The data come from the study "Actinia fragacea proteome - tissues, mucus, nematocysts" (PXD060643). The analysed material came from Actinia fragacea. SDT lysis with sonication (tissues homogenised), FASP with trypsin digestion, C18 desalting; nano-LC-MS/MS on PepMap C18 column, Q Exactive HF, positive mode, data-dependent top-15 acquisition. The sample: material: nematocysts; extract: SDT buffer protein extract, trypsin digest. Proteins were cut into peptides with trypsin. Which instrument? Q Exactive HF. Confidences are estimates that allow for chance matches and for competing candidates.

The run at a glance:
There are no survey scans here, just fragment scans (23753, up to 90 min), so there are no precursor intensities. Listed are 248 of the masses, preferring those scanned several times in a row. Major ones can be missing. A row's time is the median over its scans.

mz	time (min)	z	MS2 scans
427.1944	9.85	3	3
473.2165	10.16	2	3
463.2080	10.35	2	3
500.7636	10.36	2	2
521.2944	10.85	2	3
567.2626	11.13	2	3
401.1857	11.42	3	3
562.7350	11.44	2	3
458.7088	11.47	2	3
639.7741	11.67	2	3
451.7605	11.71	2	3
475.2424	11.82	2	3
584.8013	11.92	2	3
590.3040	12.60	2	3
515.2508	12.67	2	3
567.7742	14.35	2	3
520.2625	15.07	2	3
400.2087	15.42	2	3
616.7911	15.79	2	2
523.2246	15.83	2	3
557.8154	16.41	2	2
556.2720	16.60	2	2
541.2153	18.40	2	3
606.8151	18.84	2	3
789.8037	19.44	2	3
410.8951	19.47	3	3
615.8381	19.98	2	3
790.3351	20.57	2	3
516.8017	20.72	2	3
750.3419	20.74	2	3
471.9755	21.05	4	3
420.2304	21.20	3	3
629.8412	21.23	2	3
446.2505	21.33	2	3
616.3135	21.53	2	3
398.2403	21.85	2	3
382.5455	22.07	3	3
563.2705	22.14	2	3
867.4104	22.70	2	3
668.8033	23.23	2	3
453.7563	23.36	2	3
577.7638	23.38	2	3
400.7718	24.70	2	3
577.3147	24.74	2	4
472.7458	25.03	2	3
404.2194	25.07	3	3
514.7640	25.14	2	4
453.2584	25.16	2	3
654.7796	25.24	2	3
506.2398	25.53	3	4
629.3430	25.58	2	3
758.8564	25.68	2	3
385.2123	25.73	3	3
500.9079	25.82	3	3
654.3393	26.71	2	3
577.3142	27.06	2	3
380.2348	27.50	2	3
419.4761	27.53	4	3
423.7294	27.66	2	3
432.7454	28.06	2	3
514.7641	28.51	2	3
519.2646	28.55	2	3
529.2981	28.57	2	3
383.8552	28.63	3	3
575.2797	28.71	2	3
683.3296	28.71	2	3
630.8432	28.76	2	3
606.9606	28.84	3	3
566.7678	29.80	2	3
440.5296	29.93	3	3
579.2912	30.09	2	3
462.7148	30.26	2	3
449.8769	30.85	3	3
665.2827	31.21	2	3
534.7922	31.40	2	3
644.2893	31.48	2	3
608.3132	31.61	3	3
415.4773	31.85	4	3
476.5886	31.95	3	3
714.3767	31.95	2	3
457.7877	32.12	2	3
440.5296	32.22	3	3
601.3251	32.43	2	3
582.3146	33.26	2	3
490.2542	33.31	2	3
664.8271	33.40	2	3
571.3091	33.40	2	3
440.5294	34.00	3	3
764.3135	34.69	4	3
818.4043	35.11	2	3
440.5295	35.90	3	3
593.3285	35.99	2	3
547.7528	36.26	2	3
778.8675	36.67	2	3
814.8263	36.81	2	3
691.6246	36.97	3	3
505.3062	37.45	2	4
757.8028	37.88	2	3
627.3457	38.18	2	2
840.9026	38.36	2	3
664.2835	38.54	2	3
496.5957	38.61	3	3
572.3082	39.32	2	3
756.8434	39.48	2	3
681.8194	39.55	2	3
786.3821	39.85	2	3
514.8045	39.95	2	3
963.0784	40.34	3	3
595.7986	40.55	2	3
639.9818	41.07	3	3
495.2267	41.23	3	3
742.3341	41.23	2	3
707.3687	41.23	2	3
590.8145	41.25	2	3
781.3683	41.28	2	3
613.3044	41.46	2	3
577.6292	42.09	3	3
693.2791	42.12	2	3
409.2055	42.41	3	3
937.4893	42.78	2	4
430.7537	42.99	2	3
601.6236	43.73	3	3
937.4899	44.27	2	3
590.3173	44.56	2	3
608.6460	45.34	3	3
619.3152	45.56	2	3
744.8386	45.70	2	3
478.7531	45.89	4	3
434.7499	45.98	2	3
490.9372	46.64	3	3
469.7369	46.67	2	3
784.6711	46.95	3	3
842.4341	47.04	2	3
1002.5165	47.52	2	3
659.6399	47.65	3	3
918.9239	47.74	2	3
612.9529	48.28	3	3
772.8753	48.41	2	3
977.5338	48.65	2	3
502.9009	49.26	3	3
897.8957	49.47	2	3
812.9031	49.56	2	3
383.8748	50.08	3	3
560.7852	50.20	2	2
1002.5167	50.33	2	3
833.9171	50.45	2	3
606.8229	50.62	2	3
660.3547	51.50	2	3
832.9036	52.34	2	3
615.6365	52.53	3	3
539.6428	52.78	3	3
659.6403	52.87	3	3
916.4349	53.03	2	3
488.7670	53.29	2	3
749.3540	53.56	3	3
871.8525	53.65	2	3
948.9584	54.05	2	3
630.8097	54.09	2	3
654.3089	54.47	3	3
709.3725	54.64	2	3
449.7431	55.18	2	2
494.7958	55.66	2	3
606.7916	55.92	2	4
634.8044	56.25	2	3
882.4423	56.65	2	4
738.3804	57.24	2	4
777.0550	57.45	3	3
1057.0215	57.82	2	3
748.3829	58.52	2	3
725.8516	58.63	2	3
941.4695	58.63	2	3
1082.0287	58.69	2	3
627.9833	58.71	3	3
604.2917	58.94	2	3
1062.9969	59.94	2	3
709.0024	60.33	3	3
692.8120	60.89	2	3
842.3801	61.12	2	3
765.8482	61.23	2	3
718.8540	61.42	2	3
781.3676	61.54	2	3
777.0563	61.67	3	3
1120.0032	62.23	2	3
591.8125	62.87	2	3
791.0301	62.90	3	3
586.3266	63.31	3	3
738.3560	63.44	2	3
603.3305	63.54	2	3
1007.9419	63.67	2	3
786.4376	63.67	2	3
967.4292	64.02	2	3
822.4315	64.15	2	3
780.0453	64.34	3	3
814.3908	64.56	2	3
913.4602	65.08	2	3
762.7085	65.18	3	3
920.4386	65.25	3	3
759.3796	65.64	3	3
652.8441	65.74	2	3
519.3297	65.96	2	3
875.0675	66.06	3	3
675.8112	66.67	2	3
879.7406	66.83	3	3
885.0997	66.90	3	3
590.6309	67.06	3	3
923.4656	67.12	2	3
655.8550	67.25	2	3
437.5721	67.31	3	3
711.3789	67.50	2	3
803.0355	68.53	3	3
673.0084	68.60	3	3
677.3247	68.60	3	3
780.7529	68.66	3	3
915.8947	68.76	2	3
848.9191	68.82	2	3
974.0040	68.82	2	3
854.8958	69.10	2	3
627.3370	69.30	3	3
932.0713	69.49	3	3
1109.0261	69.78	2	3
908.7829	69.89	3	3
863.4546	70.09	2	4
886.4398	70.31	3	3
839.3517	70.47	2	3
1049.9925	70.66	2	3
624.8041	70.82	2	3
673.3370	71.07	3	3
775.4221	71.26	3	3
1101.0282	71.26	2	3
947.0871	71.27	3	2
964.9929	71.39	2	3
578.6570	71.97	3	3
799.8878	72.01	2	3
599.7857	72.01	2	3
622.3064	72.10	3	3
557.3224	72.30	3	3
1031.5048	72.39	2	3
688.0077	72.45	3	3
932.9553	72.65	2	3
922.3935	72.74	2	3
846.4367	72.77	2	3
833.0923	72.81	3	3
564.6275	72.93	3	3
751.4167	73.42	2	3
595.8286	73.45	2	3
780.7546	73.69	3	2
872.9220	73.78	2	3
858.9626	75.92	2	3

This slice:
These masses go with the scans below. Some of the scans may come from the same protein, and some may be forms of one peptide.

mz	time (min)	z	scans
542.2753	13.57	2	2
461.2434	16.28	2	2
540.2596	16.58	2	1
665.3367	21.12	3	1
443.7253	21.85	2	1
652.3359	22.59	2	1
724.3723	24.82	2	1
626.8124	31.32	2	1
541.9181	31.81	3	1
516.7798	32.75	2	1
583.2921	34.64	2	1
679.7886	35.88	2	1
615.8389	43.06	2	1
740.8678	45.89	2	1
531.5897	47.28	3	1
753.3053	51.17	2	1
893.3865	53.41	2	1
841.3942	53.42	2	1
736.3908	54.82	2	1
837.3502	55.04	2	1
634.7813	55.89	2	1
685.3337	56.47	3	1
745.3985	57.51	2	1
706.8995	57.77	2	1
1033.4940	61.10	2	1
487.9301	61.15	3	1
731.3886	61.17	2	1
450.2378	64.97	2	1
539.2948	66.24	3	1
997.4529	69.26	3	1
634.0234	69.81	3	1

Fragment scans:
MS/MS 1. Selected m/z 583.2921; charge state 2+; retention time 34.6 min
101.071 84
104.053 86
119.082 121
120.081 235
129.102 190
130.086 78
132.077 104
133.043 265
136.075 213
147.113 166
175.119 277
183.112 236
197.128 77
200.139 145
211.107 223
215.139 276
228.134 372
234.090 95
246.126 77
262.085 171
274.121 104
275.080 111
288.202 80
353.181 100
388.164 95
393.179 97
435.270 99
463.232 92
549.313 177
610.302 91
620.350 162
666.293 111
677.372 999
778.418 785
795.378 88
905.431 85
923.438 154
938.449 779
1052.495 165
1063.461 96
Rank 1: LNC[Carbamidomethyl]TGANFIR (very strong, 99%)
Protein: Unconventional myosin-VI-like isoform X1 (LOC116306798, A0A6P8J413, Actinia tenebrosa)
Peak labels:
120.081 immonium F
133.043 immonium C(cam)
175.119 y1
200.139 a2
211.107 b2-NH3
228.134 b2
234.090 int. C[Carbamidomethyl]T-CO
262.085 int. C[Carbamidomethyl]T
275.080 int. NC[Carbamidomethyl]
288.202 y2
388.164 b3
435.270 y3
549.313 y4
620.350 y5
677.372 y6
778.418 y7
938.449 y8
1052.495 y9

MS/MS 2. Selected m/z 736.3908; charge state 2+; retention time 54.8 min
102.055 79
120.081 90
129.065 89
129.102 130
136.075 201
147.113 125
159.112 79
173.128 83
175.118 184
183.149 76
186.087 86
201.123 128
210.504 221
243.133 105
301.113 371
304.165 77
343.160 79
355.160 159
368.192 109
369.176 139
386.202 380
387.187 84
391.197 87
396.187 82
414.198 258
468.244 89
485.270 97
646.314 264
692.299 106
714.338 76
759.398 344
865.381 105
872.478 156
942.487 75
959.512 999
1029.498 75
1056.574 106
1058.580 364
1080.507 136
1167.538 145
Rank 1: AGGDLVSILNQQEK (very strong, 99%)
Protein: Uncharacterized protein LOC116296722 (LOC116296722, A0A6P8HZ03, Actinia tenebrosa)
Peak labels:
102.055 immonium E
129.065 b2
129.102 y1-H2O
147.113 y1
173.128 int. SI-CO
186.087 b3
201.123 int. SI
301.113 b4
343.160 int. GGDL
386.202 y3-H2O
387.187 y3-NH3
396.187 b5-H2O
414.198 b5
646.314 y5
759.398 y6
872.478 y7
942.487 y8-NH3
959.512 y8
1058.580 y9

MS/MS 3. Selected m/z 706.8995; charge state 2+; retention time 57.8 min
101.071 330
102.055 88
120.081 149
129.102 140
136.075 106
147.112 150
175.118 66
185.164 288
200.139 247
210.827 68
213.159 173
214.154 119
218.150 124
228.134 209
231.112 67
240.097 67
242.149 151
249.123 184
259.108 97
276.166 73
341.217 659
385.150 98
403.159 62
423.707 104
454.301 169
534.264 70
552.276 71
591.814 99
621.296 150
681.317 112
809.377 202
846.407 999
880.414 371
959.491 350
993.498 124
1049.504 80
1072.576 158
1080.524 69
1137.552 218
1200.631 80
Rank 1: LVQILPQSWSNK (very strong, 99%)
Protein: Uncharacterized protein LOC116296722 (LOC116296722, A0A6P8HZ03, Actinia tenebrosa)
Peak labels:
101.071 immonium Q
129.102 y1-H2O
147.112 y1
185.164 a2
200.139 int. VQ-CO
213.159 b2
214.154 int. QI-CO
228.134 int. VQ
242.149 int. QI
341.217 b3
423.707 y7(2+)
454.301 b4
534.264 y4
591.814 y10-H2O(2+)
621.296 y5
846.407 y7
959.491 y8
1072.576 y9
1200.631 y10

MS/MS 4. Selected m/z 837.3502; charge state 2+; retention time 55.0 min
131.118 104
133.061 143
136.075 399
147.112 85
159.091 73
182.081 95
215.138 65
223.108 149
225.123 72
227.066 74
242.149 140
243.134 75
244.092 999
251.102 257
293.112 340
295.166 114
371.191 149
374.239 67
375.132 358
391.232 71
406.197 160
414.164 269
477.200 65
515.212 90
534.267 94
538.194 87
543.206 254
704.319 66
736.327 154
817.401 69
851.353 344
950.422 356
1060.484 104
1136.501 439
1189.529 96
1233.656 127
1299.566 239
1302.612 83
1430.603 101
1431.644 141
Rank 1: DQMYWVDSDC[Carbamidomethyl]NLK (very strong, 99%)
Protein: Uncharacterized protein LOC116296722 (LOC116296722, A0A6P8HZ03, Actinia tenebrosa)
Peak labels:
136.075 immonium Y
147.112 y1
159.091 immonium W
227.066 b2-NH3
244.092 b2
374.239 y3
375.132 b3
534.267 y4
538.194 b4
736.327 y6
851.353 y7
950.422 y8
1136.501 y9
1299.566 y10
1430.603 y11

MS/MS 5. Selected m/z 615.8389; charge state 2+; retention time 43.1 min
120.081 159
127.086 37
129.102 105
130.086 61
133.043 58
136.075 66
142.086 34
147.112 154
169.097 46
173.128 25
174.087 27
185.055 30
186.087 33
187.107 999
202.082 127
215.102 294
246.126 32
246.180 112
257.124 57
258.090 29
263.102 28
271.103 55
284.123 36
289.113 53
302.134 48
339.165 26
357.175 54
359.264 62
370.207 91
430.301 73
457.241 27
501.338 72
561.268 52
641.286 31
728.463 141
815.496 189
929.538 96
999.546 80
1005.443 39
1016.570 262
Rank 1: DVSNSINAAIVK (very strong, 99%)
Protein: Unconventional myosin-VI-like isoform X1 (LOC116306798, A0A6P8J413, Actinia tenebrosa)
Peak labels:
129.102 y1-H2O
130.086 y1-NH3
147.112 y1
174.087 int. SN-CO
186.087 int. NA
187.107 a2
202.082 int. SN
215.102 b2
246.180 y2
257.124 int. NAA
271.103 int. SNS-H2O
284.123 b3-H2O
289.113 int. SNS
302.134 b3
359.264 y3
370.207 int. INAA
430.301 y4
501.338 y5
728.463 y7
815.496 y8
929.538 y9
999.546 y10-NH3
1016.570 y10

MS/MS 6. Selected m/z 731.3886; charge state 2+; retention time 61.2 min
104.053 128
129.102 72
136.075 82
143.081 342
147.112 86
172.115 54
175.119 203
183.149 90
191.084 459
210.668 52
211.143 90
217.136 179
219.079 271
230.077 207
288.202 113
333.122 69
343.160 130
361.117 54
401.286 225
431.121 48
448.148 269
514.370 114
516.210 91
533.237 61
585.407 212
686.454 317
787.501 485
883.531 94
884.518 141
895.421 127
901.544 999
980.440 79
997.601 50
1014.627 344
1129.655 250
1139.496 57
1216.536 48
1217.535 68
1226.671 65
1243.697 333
Rank 1: SMNDLNTTAILLR (very strong, 99%)
Protein: Unconventional myosin-VI-like isoform X1 (LOC116306798, A0A6P8J413, Actinia tenebrosa)
Peak labels:
104.053 immonium M
175.119 y1
191.084 a2
219.079 b2
230.077 int. ND
288.202 y2
333.122 b3
343.160 int. NDL
361.117 int. MND
401.286 y3
431.121 b4-NH3
448.148 b4
514.370 y4
585.407 y5
686.454 y6
787.501 y7
883.531 y8-H2O
884.518 y8-NH3
901.544 y8
997.601 y9-NH3
1014.627 y9
1129.655 y10
1226.671 y11-NH3
1243.697 y11

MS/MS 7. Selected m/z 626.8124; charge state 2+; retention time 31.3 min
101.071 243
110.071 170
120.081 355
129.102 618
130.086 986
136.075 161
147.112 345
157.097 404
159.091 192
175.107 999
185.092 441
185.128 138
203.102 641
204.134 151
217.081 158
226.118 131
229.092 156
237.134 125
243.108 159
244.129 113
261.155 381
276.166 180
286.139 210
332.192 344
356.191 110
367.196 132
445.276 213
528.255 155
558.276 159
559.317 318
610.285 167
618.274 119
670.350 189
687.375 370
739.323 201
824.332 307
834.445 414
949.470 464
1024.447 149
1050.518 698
Rank 1: TTTDFQNLANK (very strong, 99%)
Protein: Uncharacterized protein LOC116296722 (LOC116296722, A0A6P8HZ03, Actinia tenebrosa)
Peak labels:
101.071 immonium Q
120.081 immonium F
129.102 y1-H2O
130.086 y1-NH3
147.112 y1
175.107 a2
185.092 b2-H2O
185.128 int. LA
203.102 b2
217.081 int. TD
243.108 int. QN
244.129 y2-NH3
261.155 y2
286.139 b3-H2O
332.192 y3
356.191 int. QNL
445.276 y4
559.317 y5
670.350 y6-NH3
687.375 y6
834.445 y7
949.470 y8
1050.518 y9

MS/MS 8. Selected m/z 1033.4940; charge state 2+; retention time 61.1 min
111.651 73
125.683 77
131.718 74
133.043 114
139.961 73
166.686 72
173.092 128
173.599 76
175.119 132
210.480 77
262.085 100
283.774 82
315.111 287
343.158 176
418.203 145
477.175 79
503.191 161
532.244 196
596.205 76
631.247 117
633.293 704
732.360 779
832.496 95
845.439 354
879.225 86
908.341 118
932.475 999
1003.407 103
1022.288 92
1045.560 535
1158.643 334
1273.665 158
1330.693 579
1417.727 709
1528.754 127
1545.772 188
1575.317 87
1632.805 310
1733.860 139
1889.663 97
Rank 1: ATC[Carbamidomethyl]TSQSGDLLSIVTNNER (very strong, 99%)
Protein: Uncharacterized protein LOC116296722 (LOC116296722, A0A6P8HZ03, Actinia tenebrosa)
Peak labels:
133.043 immonium C(cam)
173.092 b2
175.119 y1
262.085 int. TC[Carbamidomethyl]
315.111 b3-H2O
418.203 y3
477.175 int. C[Carbamidomethyl]TSQ
503.191 b5-H2O
532.244 y4
631.247 b6-H2O
633.293 y5
732.360 y6
845.439 y7
908.341 b9
932.475 y8
1003.407 b10-H2O
1045.560 y9
1158.643 y10
1273.665 y11
1330.693 y12
1417.727 y13
1528.754 y14-NH3
1545.772 y14
1632.805 y15
1733.860 y16

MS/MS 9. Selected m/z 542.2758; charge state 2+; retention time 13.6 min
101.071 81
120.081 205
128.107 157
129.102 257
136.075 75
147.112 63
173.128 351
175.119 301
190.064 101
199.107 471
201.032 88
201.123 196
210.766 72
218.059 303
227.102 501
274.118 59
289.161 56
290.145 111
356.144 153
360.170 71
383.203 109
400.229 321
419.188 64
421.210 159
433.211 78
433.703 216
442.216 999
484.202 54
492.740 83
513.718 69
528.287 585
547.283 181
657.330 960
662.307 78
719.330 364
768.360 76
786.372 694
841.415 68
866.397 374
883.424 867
Rank 1: VTPEEGAPQR (very strong, 99%)
Protein: Unconventional myosin-VI-like isoform X1 (LOC116306798, A0A6P8J413, Actinia tenebrosa)
Peak labels:
101.071 immonium Q
173.128 a2
175.119 y1
199.107 int. TP
201.123 b2
227.102 int. PE
356.144 int. PEE
383.203 y3-NH3
400.229 y3
433.211 y8-H2O(2+)
433.703 y8-NH3(2+)
442.216 y8(2+)
484.202 int. PEEGA
492.740 y9(2+)
528.287 y5
657.330 y6
768.360 y7-H2O
786.372 y7
866.397 y8-NH3
883.424 y8

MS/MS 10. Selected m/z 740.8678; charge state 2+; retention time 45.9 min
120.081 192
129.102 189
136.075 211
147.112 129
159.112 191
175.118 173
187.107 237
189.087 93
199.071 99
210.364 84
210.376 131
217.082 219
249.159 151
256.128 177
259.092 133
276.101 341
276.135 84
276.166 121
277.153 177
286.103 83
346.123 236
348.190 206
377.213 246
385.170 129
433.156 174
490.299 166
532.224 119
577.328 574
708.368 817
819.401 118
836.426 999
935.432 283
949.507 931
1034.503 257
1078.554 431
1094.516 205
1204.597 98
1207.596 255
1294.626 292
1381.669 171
Rank 1: VSSEELQMSLTTR (very strong, 99%)
Protein: Unconventional myosin-VI-like isoform X1 (LOC116306798, A0A6P8J413, Actinia tenebrosa)
Peak labels:
159.112 a2
175.118 y1
187.107 b2
189.087 int. SE-CO
199.071 int. SE-H2O
217.082 int. SE
256.128 b3-H2O
259.092 int. EE
276.166 y2
346.123 int. SEE
377.213 y3
385.170 b4-H2O
433.156 int. SSEE
490.299 y4
532.224 b5
577.328 y5
708.368 y6
819.401 y7-NH3
836.426 y7
949.507 y8
1078.554 y9
1207.596 y10
1294.626 y11
1381.669 y12

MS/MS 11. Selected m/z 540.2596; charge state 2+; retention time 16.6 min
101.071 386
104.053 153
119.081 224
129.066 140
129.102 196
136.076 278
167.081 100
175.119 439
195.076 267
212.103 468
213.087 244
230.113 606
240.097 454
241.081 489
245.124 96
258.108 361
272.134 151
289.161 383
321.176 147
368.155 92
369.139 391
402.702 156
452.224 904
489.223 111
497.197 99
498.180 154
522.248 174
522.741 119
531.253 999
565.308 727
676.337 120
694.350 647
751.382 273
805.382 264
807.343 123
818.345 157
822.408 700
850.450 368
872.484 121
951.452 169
Rank 1: QEQELYNR (very strong, 99%)
Protein: Unconventional myosin-VI-like isoform X1 (LOC116306798, A0A6P8J413, Actinia tenebrosa)
Peak labels:
101.071 a1
136.076 immonium Y
175.119 y1
230.113 a2
240.097 b2-H2O
241.081 b2-NH3
258.108 b2
272.134 y2-NH3
289.161 y2
368.155 b3-H2O
369.139 b3-NH3
402.702 y6-H2O(2+)
452.224 y3
497.197 b4-H2O
498.180 b4-NH3
531.253 p-H2O(2+)
565.308 y4
676.337 y5-H2O
694.350 y5
805.382 y6-NH3
822.408 y6
951.452 y7

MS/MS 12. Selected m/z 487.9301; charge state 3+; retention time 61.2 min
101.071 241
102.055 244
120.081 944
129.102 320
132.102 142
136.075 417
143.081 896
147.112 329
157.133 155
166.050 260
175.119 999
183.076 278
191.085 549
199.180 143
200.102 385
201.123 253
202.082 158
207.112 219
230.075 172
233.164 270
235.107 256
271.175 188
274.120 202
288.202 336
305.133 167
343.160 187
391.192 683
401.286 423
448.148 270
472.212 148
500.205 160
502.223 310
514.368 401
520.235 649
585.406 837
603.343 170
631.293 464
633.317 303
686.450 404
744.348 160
The same neutral mass as scan 6, at another charge and at about the same time. Recurring here: that scan's b4, y1, y2, y3, y4, y5 and y6.
Rank 1: SMNDLNTTAILLR (very strong, 99%)
Protein: Unconventional myosin-VI-like isoform X1 (LOC116306798, A0A6P8J413, Actinia tenebrosa)
Peak labels:
175.119 y1
191.085 a2
271.175 y2-NH3
288.202 y2
343.160 int. NDL
401.286 y3
448.148 b4
514.368 y4
585.406 y5
686.450 y6

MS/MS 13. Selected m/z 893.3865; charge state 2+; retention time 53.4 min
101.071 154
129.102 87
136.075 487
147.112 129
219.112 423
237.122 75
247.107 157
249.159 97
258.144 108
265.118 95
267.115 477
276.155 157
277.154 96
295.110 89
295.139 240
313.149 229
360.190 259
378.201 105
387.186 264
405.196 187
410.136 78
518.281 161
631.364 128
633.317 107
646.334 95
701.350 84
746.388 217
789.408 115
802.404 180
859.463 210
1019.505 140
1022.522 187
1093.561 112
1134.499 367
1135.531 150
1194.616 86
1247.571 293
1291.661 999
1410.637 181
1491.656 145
Rank 1: YMDNQDC[Carbamidomethyl]IDLIEEK (very strong, 99%)
Protein: Unconventional myosin-VI-like isoform X1 (LOC116306798, A0A6P8J413, Actinia tenebrosa)
Peak labels:
101.071 immonium Q
129.102 y1-H2O
136.075 immonium Y
147.112 y1
258.144 y2-H2O
267.115 a2
276.155 y2
295.110 b2
387.186 y3-H2O
405.196 y3
410.136 b3
518.281 y4
631.364 y5
746.388 y6
1019.505 y8
1491.656 y12

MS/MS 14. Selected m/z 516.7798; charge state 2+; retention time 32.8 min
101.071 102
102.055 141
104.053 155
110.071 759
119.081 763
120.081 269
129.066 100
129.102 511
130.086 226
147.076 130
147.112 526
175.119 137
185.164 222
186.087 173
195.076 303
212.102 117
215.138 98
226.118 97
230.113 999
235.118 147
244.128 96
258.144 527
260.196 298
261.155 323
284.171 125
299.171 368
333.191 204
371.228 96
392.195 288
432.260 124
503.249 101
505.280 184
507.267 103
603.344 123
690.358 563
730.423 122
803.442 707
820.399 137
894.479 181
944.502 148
Rank 1: TQLGQLMNK (very strong, 99%)
Protein: Unconventional myosin-VI-like isoform X1 (LOC116306798, A0A6P8J413, Actinia tenebrosa)
Peak labels:
101.071 immonium Q
104.053 immonium M
129.102 y1-H2O
130.086 y1-NH3
147.112 y1
212.102 b2-H2O
230.113 b2
244.128 y2-NH3
261.155 y2
299.171 int. QLG
392.195 y3
505.280 y4
690.358 y6
803.442 y7

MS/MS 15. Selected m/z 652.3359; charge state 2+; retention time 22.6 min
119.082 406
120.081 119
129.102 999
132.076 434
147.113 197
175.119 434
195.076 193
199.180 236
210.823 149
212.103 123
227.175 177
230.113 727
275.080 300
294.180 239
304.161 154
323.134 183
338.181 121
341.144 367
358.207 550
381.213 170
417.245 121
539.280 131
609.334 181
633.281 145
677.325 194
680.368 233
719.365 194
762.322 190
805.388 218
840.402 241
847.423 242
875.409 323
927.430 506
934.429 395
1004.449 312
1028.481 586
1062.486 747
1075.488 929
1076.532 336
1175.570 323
Rank 1: KIQEQMELER (very strong, 99%)
Protein: Unconventional myosin-VI-like isoform X1 (LOC116306798, A0A6P8J413, Actinia tenebrosa)
Peak labels:
175.119 y1
304.161 y2
417.245 y3
609.334 b5-H2O
677.325 y5
805.388 y6
934.429 y7
1062.486 y8
1175.570 y9

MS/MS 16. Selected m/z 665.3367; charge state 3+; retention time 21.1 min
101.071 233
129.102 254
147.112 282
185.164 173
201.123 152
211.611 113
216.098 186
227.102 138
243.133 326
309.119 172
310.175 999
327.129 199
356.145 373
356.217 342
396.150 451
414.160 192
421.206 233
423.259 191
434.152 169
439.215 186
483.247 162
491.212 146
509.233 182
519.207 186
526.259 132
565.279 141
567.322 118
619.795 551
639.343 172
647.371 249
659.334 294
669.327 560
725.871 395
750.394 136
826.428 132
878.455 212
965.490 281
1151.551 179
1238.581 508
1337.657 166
Rank 1: QSQSIIVSGESGAGKTESTK (very strong, 99%)
Protein: Unconventional myosin-VI-like isoform X1 (LOC116306798, A0A6P8J413, Actinia tenebrosa)
Peak labels:
101.071 a1
129.102 y1-H2O
147.112 y1
201.123 int. SI
216.098 b2
327.129 b3-NH3
414.160 b4-NH3
483.247 y10(2+)
526.259 b5-H2O
565.279 y5
619.795 y13(2+)
639.343 b6-H2O
659.334 p-H2O(3+)
669.327 y14(2+)
725.871 y15(2+)
750.394 y7
826.428 b8-NH3
878.455 y9
965.490 y10
1151.551 y12
1238.581 y13
1337.657 y14

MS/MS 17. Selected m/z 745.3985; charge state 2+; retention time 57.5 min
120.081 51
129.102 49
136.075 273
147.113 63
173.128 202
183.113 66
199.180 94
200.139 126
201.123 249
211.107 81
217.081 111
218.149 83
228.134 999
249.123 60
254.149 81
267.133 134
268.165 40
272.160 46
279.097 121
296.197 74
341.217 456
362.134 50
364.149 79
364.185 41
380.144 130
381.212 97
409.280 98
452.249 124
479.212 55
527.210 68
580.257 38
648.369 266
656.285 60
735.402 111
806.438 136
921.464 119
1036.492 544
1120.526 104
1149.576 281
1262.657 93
Rank 1: LNLIDDASPVAYAK (very strong, 99%)
Protein: Xaa-Pro aminopeptidase 1-like (LOC116292260, A0A6P8HRT1, Actinia tenebrosa)
Peak labels:
129.102 y1-H2O
136.075 immonium Y
147.113 y1
200.139 a2
201.123 y2-NH3
211.107 b2-NH3
218.149 y2
228.134 b2
268.165 int. PVA
341.217 b3
364.185 y3-NH3
381.212 y3
452.249 y4
648.369 y6
735.402 y7
806.438 y8
921.464 y9
1036.492 y10
1149.576 y11
1262.657 y12

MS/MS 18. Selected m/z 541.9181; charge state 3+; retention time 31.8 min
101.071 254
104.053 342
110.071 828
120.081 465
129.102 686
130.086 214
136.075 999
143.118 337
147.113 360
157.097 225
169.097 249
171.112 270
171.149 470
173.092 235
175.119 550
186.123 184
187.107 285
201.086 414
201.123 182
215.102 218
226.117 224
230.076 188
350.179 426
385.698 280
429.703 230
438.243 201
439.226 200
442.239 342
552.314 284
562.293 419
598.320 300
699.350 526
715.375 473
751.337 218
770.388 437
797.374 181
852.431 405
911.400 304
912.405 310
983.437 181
Rank 1: unassigned

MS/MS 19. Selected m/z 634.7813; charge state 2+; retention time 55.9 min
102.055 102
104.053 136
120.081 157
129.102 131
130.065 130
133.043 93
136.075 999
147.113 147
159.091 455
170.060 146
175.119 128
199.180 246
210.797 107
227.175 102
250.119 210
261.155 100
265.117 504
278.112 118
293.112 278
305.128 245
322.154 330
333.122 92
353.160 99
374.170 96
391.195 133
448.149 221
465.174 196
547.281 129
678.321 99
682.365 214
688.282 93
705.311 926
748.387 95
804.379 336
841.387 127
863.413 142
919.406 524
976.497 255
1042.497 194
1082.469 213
Rank 1: WYDVPC[Carbamidomethyl]SWR (very strong, 99%)
Protein: Uncharacterized protein LOC116296722 (LOC116296722, A0A6P8HZ03, Actinia tenebrosa)
Peak labels:
133.043 immonium C(cam)
136.075 immonium Y
159.091 immonium W
175.119 y1
322.154 a2
353.160 y5(2+)
465.174 b3
688.282 y5-NH3
705.311 y5
804.379 y6
919.406 y7
1082.469 y8

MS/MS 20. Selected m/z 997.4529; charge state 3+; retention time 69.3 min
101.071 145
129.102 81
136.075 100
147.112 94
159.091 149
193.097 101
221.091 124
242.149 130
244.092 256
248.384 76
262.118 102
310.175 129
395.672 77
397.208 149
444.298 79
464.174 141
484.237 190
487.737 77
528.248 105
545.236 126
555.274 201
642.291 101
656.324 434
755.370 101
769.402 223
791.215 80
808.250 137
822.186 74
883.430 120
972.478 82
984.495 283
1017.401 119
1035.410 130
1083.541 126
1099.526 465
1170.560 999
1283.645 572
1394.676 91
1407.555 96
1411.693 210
Rank 1: GYDQC[Carbamidomethyl]NSPLGMENLQIADSQITASSYK (very strong, 99%)
Protein: Uncharacterized protein LOC116296722 (LOC116296722, A0A6P8HZ03, Actinia tenebrosa)
Peak labels:
101.071 immonium Q
129.102 y1-H2O
136.075 immonium Y
147.112 y1
193.097 a2
221.091 b2
242.149 int. LQ
244.092 int. DQ
310.175 y2
397.208 y3
464.174 b4
484.237 y4
528.248 int. PLGME
555.274 y5
642.291 int. PLGMEN
656.324 y6
769.402 y7
808.250 b7-NH3
984.495 y9
1017.401 b9-H2O
1035.410 b9
1083.541 y20(2+)
1099.526 y10
1170.560 y11
1283.645 y12
1394.676 y13-NH3
1411.693 y13

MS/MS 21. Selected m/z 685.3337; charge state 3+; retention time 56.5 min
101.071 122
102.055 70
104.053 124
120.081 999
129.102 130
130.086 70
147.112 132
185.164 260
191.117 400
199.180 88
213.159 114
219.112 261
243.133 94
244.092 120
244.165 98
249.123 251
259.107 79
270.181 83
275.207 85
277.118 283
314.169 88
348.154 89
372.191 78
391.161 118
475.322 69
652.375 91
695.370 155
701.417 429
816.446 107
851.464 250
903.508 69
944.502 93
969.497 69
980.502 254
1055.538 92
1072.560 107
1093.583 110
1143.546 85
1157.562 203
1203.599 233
Rank 1: FAEFDQIMQQDPESLKK (very strong, 99%)
Protein: Unconventional myosin-VI-like isoform X1 (LOC116306798, A0A6P8J413, Actinia tenebrosa)
Peak labels:
101.071 immonium Q
102.055 immonium E
104.053 immonium M
120.081 immonium F
129.102 y1-H2O
130.086 y1-NH3
147.112 y1
191.117 a2
219.112 b2
244.092 int. DQ
275.207 y2
348.154 b3
391.161 int. FDQ
475.322 y4
701.417 y6
816.446 y7
944.502 y8
1055.538 y9-NH3
1072.560 y9
1203.599 y10
Probable co-eluting peptide: EFIEGVSQFSVK [z=2] - b2 277.118, y6 695.370, y8 851.464, y9 980.502, y10 1093.583

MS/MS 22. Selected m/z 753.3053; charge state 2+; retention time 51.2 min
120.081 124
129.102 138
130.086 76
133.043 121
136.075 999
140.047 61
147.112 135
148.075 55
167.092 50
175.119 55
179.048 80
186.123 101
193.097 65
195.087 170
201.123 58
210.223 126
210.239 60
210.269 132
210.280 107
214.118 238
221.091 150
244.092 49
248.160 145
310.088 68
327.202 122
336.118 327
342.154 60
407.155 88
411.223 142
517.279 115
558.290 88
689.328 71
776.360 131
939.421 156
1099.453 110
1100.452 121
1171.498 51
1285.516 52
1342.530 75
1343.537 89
Rank 1: YGDAC[Carbamidomethyl]YSMFYTK (very strong, 99%)
Protein: Uncharacterized protein LOC116296722 (LOC116296722, A0A6P8HZ03, Actinia tenebrosa)
Peak labels:
120.081 immonium F
129.102 y1-H2O
130.086 y1-NH3
133.043 immonium C(cam)
136.075 immonium Y
147.112 y1
193.097 a2
221.091 b2
244.092 int. GDA
248.160 y2
336.118 b3
407.155 b4
411.223 y3
558.290 y4
689.328 y5
776.360 y6
939.421 y7
1099.453 y8
1100.452 y8 M+1
1285.516 y10
1342.530 y11
1343.537 y11 M+1

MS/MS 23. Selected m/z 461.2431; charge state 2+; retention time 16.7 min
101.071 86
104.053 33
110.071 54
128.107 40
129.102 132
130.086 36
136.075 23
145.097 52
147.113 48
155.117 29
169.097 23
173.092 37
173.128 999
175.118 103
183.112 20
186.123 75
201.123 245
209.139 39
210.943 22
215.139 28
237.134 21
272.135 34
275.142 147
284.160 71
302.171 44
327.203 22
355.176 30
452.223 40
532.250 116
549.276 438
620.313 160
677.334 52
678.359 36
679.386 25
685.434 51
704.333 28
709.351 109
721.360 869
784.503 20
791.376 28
Rank 1: TVTAPYNR (very strong, 99%)
Protein: Unconventional myosin-VI-like isoform X1 (LOC116306798, A0A6P8J413, Actinia tenebrosa)
Peak labels:
136.075 immonium Y
145.097 int. TA-CO
169.097 int. AP
173.092 int. TA
173.128 a2
175.118 y1
183.112 b2-H2O
201.123 b2
272.135 y2-NH3
275.142 y4(2+)
284.160 b3-H2O
302.171 b3
452.223 y3
532.250 y4-NH3
549.276 y4
620.313 y5
704.333 y6-NH3
721.360 y6

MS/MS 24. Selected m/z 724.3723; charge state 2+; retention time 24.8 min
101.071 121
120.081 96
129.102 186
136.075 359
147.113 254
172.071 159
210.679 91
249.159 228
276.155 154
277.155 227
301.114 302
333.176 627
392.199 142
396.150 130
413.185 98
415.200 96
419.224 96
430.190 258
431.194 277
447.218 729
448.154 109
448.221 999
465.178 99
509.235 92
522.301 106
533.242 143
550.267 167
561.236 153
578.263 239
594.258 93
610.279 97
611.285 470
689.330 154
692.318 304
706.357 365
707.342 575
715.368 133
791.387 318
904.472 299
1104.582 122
Relative to scan 16, the neutral mass is about 546.26 Da lighter. The peaks in common include scan 16's y1. Moved by the same mass: scan 16's y10 to 419.224 (y5 here), y13 to 692.318 (y8 here), y14 to 791.387 (y9 here).
Rank 1: QSQSIIVSGESGAGK (very strong, 99%)
Protein: Unconventional myosin-VI-like isoform X1 (LOC116306798, A0A6P8J413, Actinia tenebrosa)
Peak labels:
101.071 a1
129.102 y1-H2O
147.113 y1
419.224 y5
692.318 y8
715.368 p-H2O(2+)
791.387 y9
904.472 y10
1104.582 y12

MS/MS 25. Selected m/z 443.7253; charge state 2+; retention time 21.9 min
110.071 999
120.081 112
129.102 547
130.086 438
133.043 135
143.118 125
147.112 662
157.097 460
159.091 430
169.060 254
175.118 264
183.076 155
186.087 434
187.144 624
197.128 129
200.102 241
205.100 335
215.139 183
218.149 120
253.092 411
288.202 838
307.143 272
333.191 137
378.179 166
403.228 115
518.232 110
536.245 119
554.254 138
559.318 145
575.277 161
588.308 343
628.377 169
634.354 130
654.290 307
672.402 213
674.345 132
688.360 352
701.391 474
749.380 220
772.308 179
Rank 1: HDLTSWK (very strong, 98%)
Protein: Unconventional myosin-VI-like isoform X1 (LOC116306798, A0A6P8J413, Actinia tenebrosa)
Peak labels:
110.071 immonium H
129.102 y1-H2O
130.086 y1-NH3
147.112 y1
159.091 immonium W
253.092 b2
333.191 y2
536.245 b5-H2O
554.254 b5
634.354 y5
749.380 y6

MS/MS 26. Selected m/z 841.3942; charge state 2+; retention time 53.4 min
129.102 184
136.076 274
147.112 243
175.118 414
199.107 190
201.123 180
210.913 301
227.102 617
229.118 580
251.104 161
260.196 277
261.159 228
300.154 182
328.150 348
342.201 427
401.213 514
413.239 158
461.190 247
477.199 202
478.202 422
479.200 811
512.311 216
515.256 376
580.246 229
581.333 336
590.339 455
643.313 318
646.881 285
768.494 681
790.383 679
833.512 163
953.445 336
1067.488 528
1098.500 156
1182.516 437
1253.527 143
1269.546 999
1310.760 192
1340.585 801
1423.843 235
Rank 1: LDIASDNYFQNPER (very strong, 99%)
Protein: Defective in cullin neddylation protein (LOC116302542, A0A6P8IL88, Actinia tenebrosa)
Peak labels:
136.076 immonium Y
175.118 y1
199.107 int. PE-CO
201.123 a2
227.102 int. PE
229.118 b2
300.154 int. DIA
342.201 b3
401.213 y3
413.239 b4
515.256 y4
643.313 y5
790.383 y6
953.445 y7
1067.488 y8
1182.516 y9
1269.546 y10
1340.585 y11

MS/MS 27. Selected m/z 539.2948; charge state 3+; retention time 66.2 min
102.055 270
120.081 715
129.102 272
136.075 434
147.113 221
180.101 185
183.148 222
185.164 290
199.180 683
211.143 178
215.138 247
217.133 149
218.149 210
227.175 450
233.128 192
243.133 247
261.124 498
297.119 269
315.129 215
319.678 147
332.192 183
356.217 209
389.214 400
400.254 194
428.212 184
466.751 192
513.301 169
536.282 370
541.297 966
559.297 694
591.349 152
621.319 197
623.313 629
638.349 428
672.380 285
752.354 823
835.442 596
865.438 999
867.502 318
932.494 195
Rank 1: IIEANPLLESFGNAK (very strong, 99%)
Protein: Unconventional myosin-VI-like isoform X1 (LOC116306798, A0A6P8J413, Actinia tenebrosa)
Peak labels:
102.055 immonium E
120.081 immonium F
129.102 y1-H2O
147.113 y1
183.148 int. PL-CO
199.180 a2
211.143 int. PL
215.138 int. IE-CO
218.149 y2
227.175 b2
243.133 int. IE
297.119 int. EAN-H2O
315.129 int. EAN
332.192 y3
356.217 b3
389.214 y4
428.212 int. IEAN
513.301 a5
536.282 y5
541.297 b5
621.319 b6-NH3
623.313 y6
638.349 b6
752.354 y7
865.438 y8

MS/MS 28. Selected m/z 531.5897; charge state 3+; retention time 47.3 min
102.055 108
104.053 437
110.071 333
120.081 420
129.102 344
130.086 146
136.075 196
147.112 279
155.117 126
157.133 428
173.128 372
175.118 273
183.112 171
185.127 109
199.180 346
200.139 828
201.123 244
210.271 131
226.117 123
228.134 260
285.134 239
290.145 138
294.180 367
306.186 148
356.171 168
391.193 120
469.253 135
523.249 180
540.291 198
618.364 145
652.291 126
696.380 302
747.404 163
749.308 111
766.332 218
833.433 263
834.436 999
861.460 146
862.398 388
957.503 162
Rank 1: ALFHAVGMNENDFK (very strong, 99%)
Protein: Unconventional myosin-VI-like isoform X1 (LOC116306798, A0A6P8J413, Actinia tenebrosa)
Peak labels:
102.055 immonium E
104.053 immonium M
110.071 immonium H
120.081 immonium F
129.102 y1-H2O
130.086 y1-NH3
147.112 y1
157.133 a2
185.127 b2
228.134 int. AVG
294.180 y2
356.171 int. FHA
391.193 y3-H2O
469.253 b4
523.249 y4
540.291 b5
652.291 y5
696.380 b7
749.308 y6-NH3
766.332 y6

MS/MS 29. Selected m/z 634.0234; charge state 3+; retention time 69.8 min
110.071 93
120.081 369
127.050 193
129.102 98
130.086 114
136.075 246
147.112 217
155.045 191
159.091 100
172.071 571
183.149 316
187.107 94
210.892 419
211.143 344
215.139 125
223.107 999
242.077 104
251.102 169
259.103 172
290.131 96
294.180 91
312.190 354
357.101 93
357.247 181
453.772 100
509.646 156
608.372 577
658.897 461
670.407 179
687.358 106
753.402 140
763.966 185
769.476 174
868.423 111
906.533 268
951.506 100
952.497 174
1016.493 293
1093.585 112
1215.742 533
Rank 1: GNSDPITPLVHVLAEPIK (very strong, 99%)
Protein: Uncharacterized protein LOC116296722 (LOC116296722, A0A6P8HZ03, Actinia tenebrosa)
Peak labels:
110.071 immonium H
129.102 y1-H2O
130.086 y1-NH3
147.112 y1
155.045 b2-NH3
172.071 b2
183.149 int. PI-CO
211.143 int. PI
215.139 int. IT
242.077 b3-NH3
259.103 b3
294.180 int. PIT-H2O
312.190 int. PIT
357.101 b4-NH3
357.247 y3
453.772 y8(2+)
608.372 y11(2+)
658.897 y12(2+)
670.407 y6
763.966 y14(2+)
769.476 y7
906.533 y8
1215.742 y11

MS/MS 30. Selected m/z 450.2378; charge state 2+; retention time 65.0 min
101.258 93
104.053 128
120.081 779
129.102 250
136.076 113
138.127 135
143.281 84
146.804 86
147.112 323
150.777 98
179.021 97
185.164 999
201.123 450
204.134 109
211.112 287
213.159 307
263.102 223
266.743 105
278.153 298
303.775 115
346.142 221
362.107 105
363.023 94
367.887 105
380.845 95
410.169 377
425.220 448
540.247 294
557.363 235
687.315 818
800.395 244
Rank 1: VLFDFMK (very strong, 99%)
Protein: Uncharacterized protein LOC116300079 (LOC116300079, A0A6P8IBK3, Actinia tenebrosa)
Peak labels:
104.053 immonium M
120.081 immonium F
129.102 y1-H2O
147.112 y1
185.164 a2
213.159 b2
263.102 int. FD
278.153 y2
410.169 int. FDF
425.220 y3
540.247 y4
687.315 y5
800.395 y6

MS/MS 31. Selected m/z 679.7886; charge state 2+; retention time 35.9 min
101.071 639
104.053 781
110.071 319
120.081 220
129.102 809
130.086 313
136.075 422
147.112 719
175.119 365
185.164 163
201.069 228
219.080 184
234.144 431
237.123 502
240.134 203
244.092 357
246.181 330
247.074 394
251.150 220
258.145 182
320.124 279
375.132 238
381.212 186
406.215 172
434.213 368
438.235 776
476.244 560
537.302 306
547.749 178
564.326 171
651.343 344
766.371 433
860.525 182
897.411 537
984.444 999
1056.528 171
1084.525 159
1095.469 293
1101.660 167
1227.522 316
Rank 1: MDQSMDNVGFSK (very strong, 99%)
Protein: Unconventional myosin-VI-like isoform X1 (LOC116306798, A0A6P8J413, Actinia tenebrosa)
Peak labels:
101.071 immonium Q
104.053 immonium M
120.081 immonium F
129.102 y1-H2O
130.086 y1-NH3
147.112 y1
219.080 a2
234.144 y2
244.092 int. DQ
247.074 b2
375.132 b3
381.212 y3
438.235 y4
537.302 y5
547.749 y10-H2O(2+)
651.343 y6
766.371 y7
897.411 y8
984.444 y9
1095.469 y10-NH3
1227.522 y11

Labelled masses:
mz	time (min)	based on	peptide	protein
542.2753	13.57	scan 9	VTPEEGAPQR	Unconventional myosin-VI-like isoform X1 (A0A6P8J413)
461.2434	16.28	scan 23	TVTAPYNR	Unconventional myosin-VI-like isoform X1 (A0A6P8J413)
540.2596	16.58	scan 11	QEQELYNR	Unconventional myosin-VI-like isoform X1 (A0A6P8J413)
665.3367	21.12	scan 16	QSQSIIVSGESGAGKTESTK	Unconventional myosin-VI-like isoform X1 (A0A6P8J413)
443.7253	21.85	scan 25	HDLTSWK	Unconventional myosin-VI-like isoform X1 (A0A6P8J413)
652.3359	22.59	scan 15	KIQEQMELER	Unconventional myosin-VI-like isoform X1 (A0A6P8J413)
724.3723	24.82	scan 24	QSQSIIVSGESGAGK	Unconventional myosin-VI-like isoform X1 (A0A6P8J413)
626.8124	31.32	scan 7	TTTDFQNLANK	Uncharacterized protein LOC116296722 (A0A6P8HZ03)
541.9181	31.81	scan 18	unassigned	-
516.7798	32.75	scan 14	TQLGQLMNK	Unconventional myosin-VI-like isoform X1 (A0A6P8J413)
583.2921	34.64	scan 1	LNC[Carbamidomethyl]TGANFIR	Unconventional myosin-VI-like isoform X1 (A0A6P8J413)
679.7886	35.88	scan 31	MDQSMDNVGFSK	Unconventional myosin-VI-like isoform X1 (A0A6P8J413)
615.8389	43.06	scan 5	DVSNSINAAIVK	Unconventional myosin-VI-like isoform X1 (A0A6P8J413)
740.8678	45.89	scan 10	VSSEELQMSLTTR	Unconventional myosin-VI-like isoform X1 (A0A6P8J413)
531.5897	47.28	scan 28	ALFHAVGMNENDFK	Unconventional myosin-VI-like isoform X1 (A0A6P8J413)
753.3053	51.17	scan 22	YGDAC[Carbamidomethyl]YSMFYTK	Uncharacterized protein LOC116296722 (A0A6P8HZ03)
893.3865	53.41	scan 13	YMDNQDC[Carbamidomethyl]IDLIEEK	Unconventional myosin-VI-like isoform X1 (A0A6P8J413)
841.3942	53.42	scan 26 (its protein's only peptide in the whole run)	LDIASDNYFQNPER	Defective in cullin neddylation protein (A0A6P8IL88) (rests on one peptide)
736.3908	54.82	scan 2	AGGDLVSILNQQEK	Uncharacterized protein LOC116296722 (A0A6P8HZ03)
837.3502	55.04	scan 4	DQMYWVDSDC[Carbamidomethyl]NLK	Uncharacterized protein LOC116296722 (A0A6P8HZ03)
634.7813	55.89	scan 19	WYDVPC[Carbamidomethyl]SWR	Uncharacterized protein LOC116296722 (A0A6P8HZ03)
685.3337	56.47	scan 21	FAEFDQIMQQDPESLKK	Unconventional myosin-VI-like isoform X1 (A0A6P8J413)
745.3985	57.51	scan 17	LNLIDDASPVAYAK	Xaa-Pro aminopeptidase 1-like (A0A6P8HRT1)
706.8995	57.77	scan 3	LVQILPQSWSNK	Uncharacterized protein LOC116296722 (A0A6P8HZ03)
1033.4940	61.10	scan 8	ATC[Carbamidomethyl]TSQSGDLLSIVTNNER	Uncharacterized protein LOC116296722 (A0A6P8HZ03)
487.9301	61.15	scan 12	SMNDLNTTAILLR	Unconventional myosin-VI-like isoform X1 (A0A6P8J413)
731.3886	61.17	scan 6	SMNDLNTTAILLR	Unconventional myosin-VI-like isoform X1 (A0A6P8J413)
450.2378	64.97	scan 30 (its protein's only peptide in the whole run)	VLFDFMK	Uncharacterized protein LOC116300079 (A0A6P8IBK3) (rests on one peptide)
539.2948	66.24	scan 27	IIEANPLLESFGNAK	Unconventional myosin-VI-like isoform X1 (A0A6P8J413)
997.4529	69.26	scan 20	GYDQC[Carbamidomethyl]NSPLGMENLQIADSQITASSYK	Uncharacterized protein LOC116296722 (A0A6P8HZ03)
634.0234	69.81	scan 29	GNSDPITPLVHVLAEPIK	Uncharacterized protein LOC116296722 (A0A6P8HZ03)

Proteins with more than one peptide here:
- Scans 1, 5, 6, 9, 10, 11, 12, 13, 14, 15, 16, 21, 23, 24, 25, 27, 28 and 31: 17 peptides of Unconventional myosin-VI-like isoform X1 (LOC116306798, A0A6P8J413, Actinia tenebrosa). These scans cover residues 40-47, 143-162, 184-198, 295-306, 343-368, 474-481, 491-504, 642-660, 730-743, 756-772, 866-877, 924-933, 1046-1052 and 1094-1103 of its 1242 residues.
- Scans 2, 3, 4, 7, 8, 19, 20, 22 and 29: 9 peptides of Uncharacterized protein LOC116296722 (LOC116296722, A0A6P8HZ03, Actinia tenebrosa). These scans cover residues 446-472, 639-657, 1337-1349, 1834-1845, 2001-2014, 2080-2088, 2355-2372, 2521-2532 and 2590-2600 of its 2756 residues.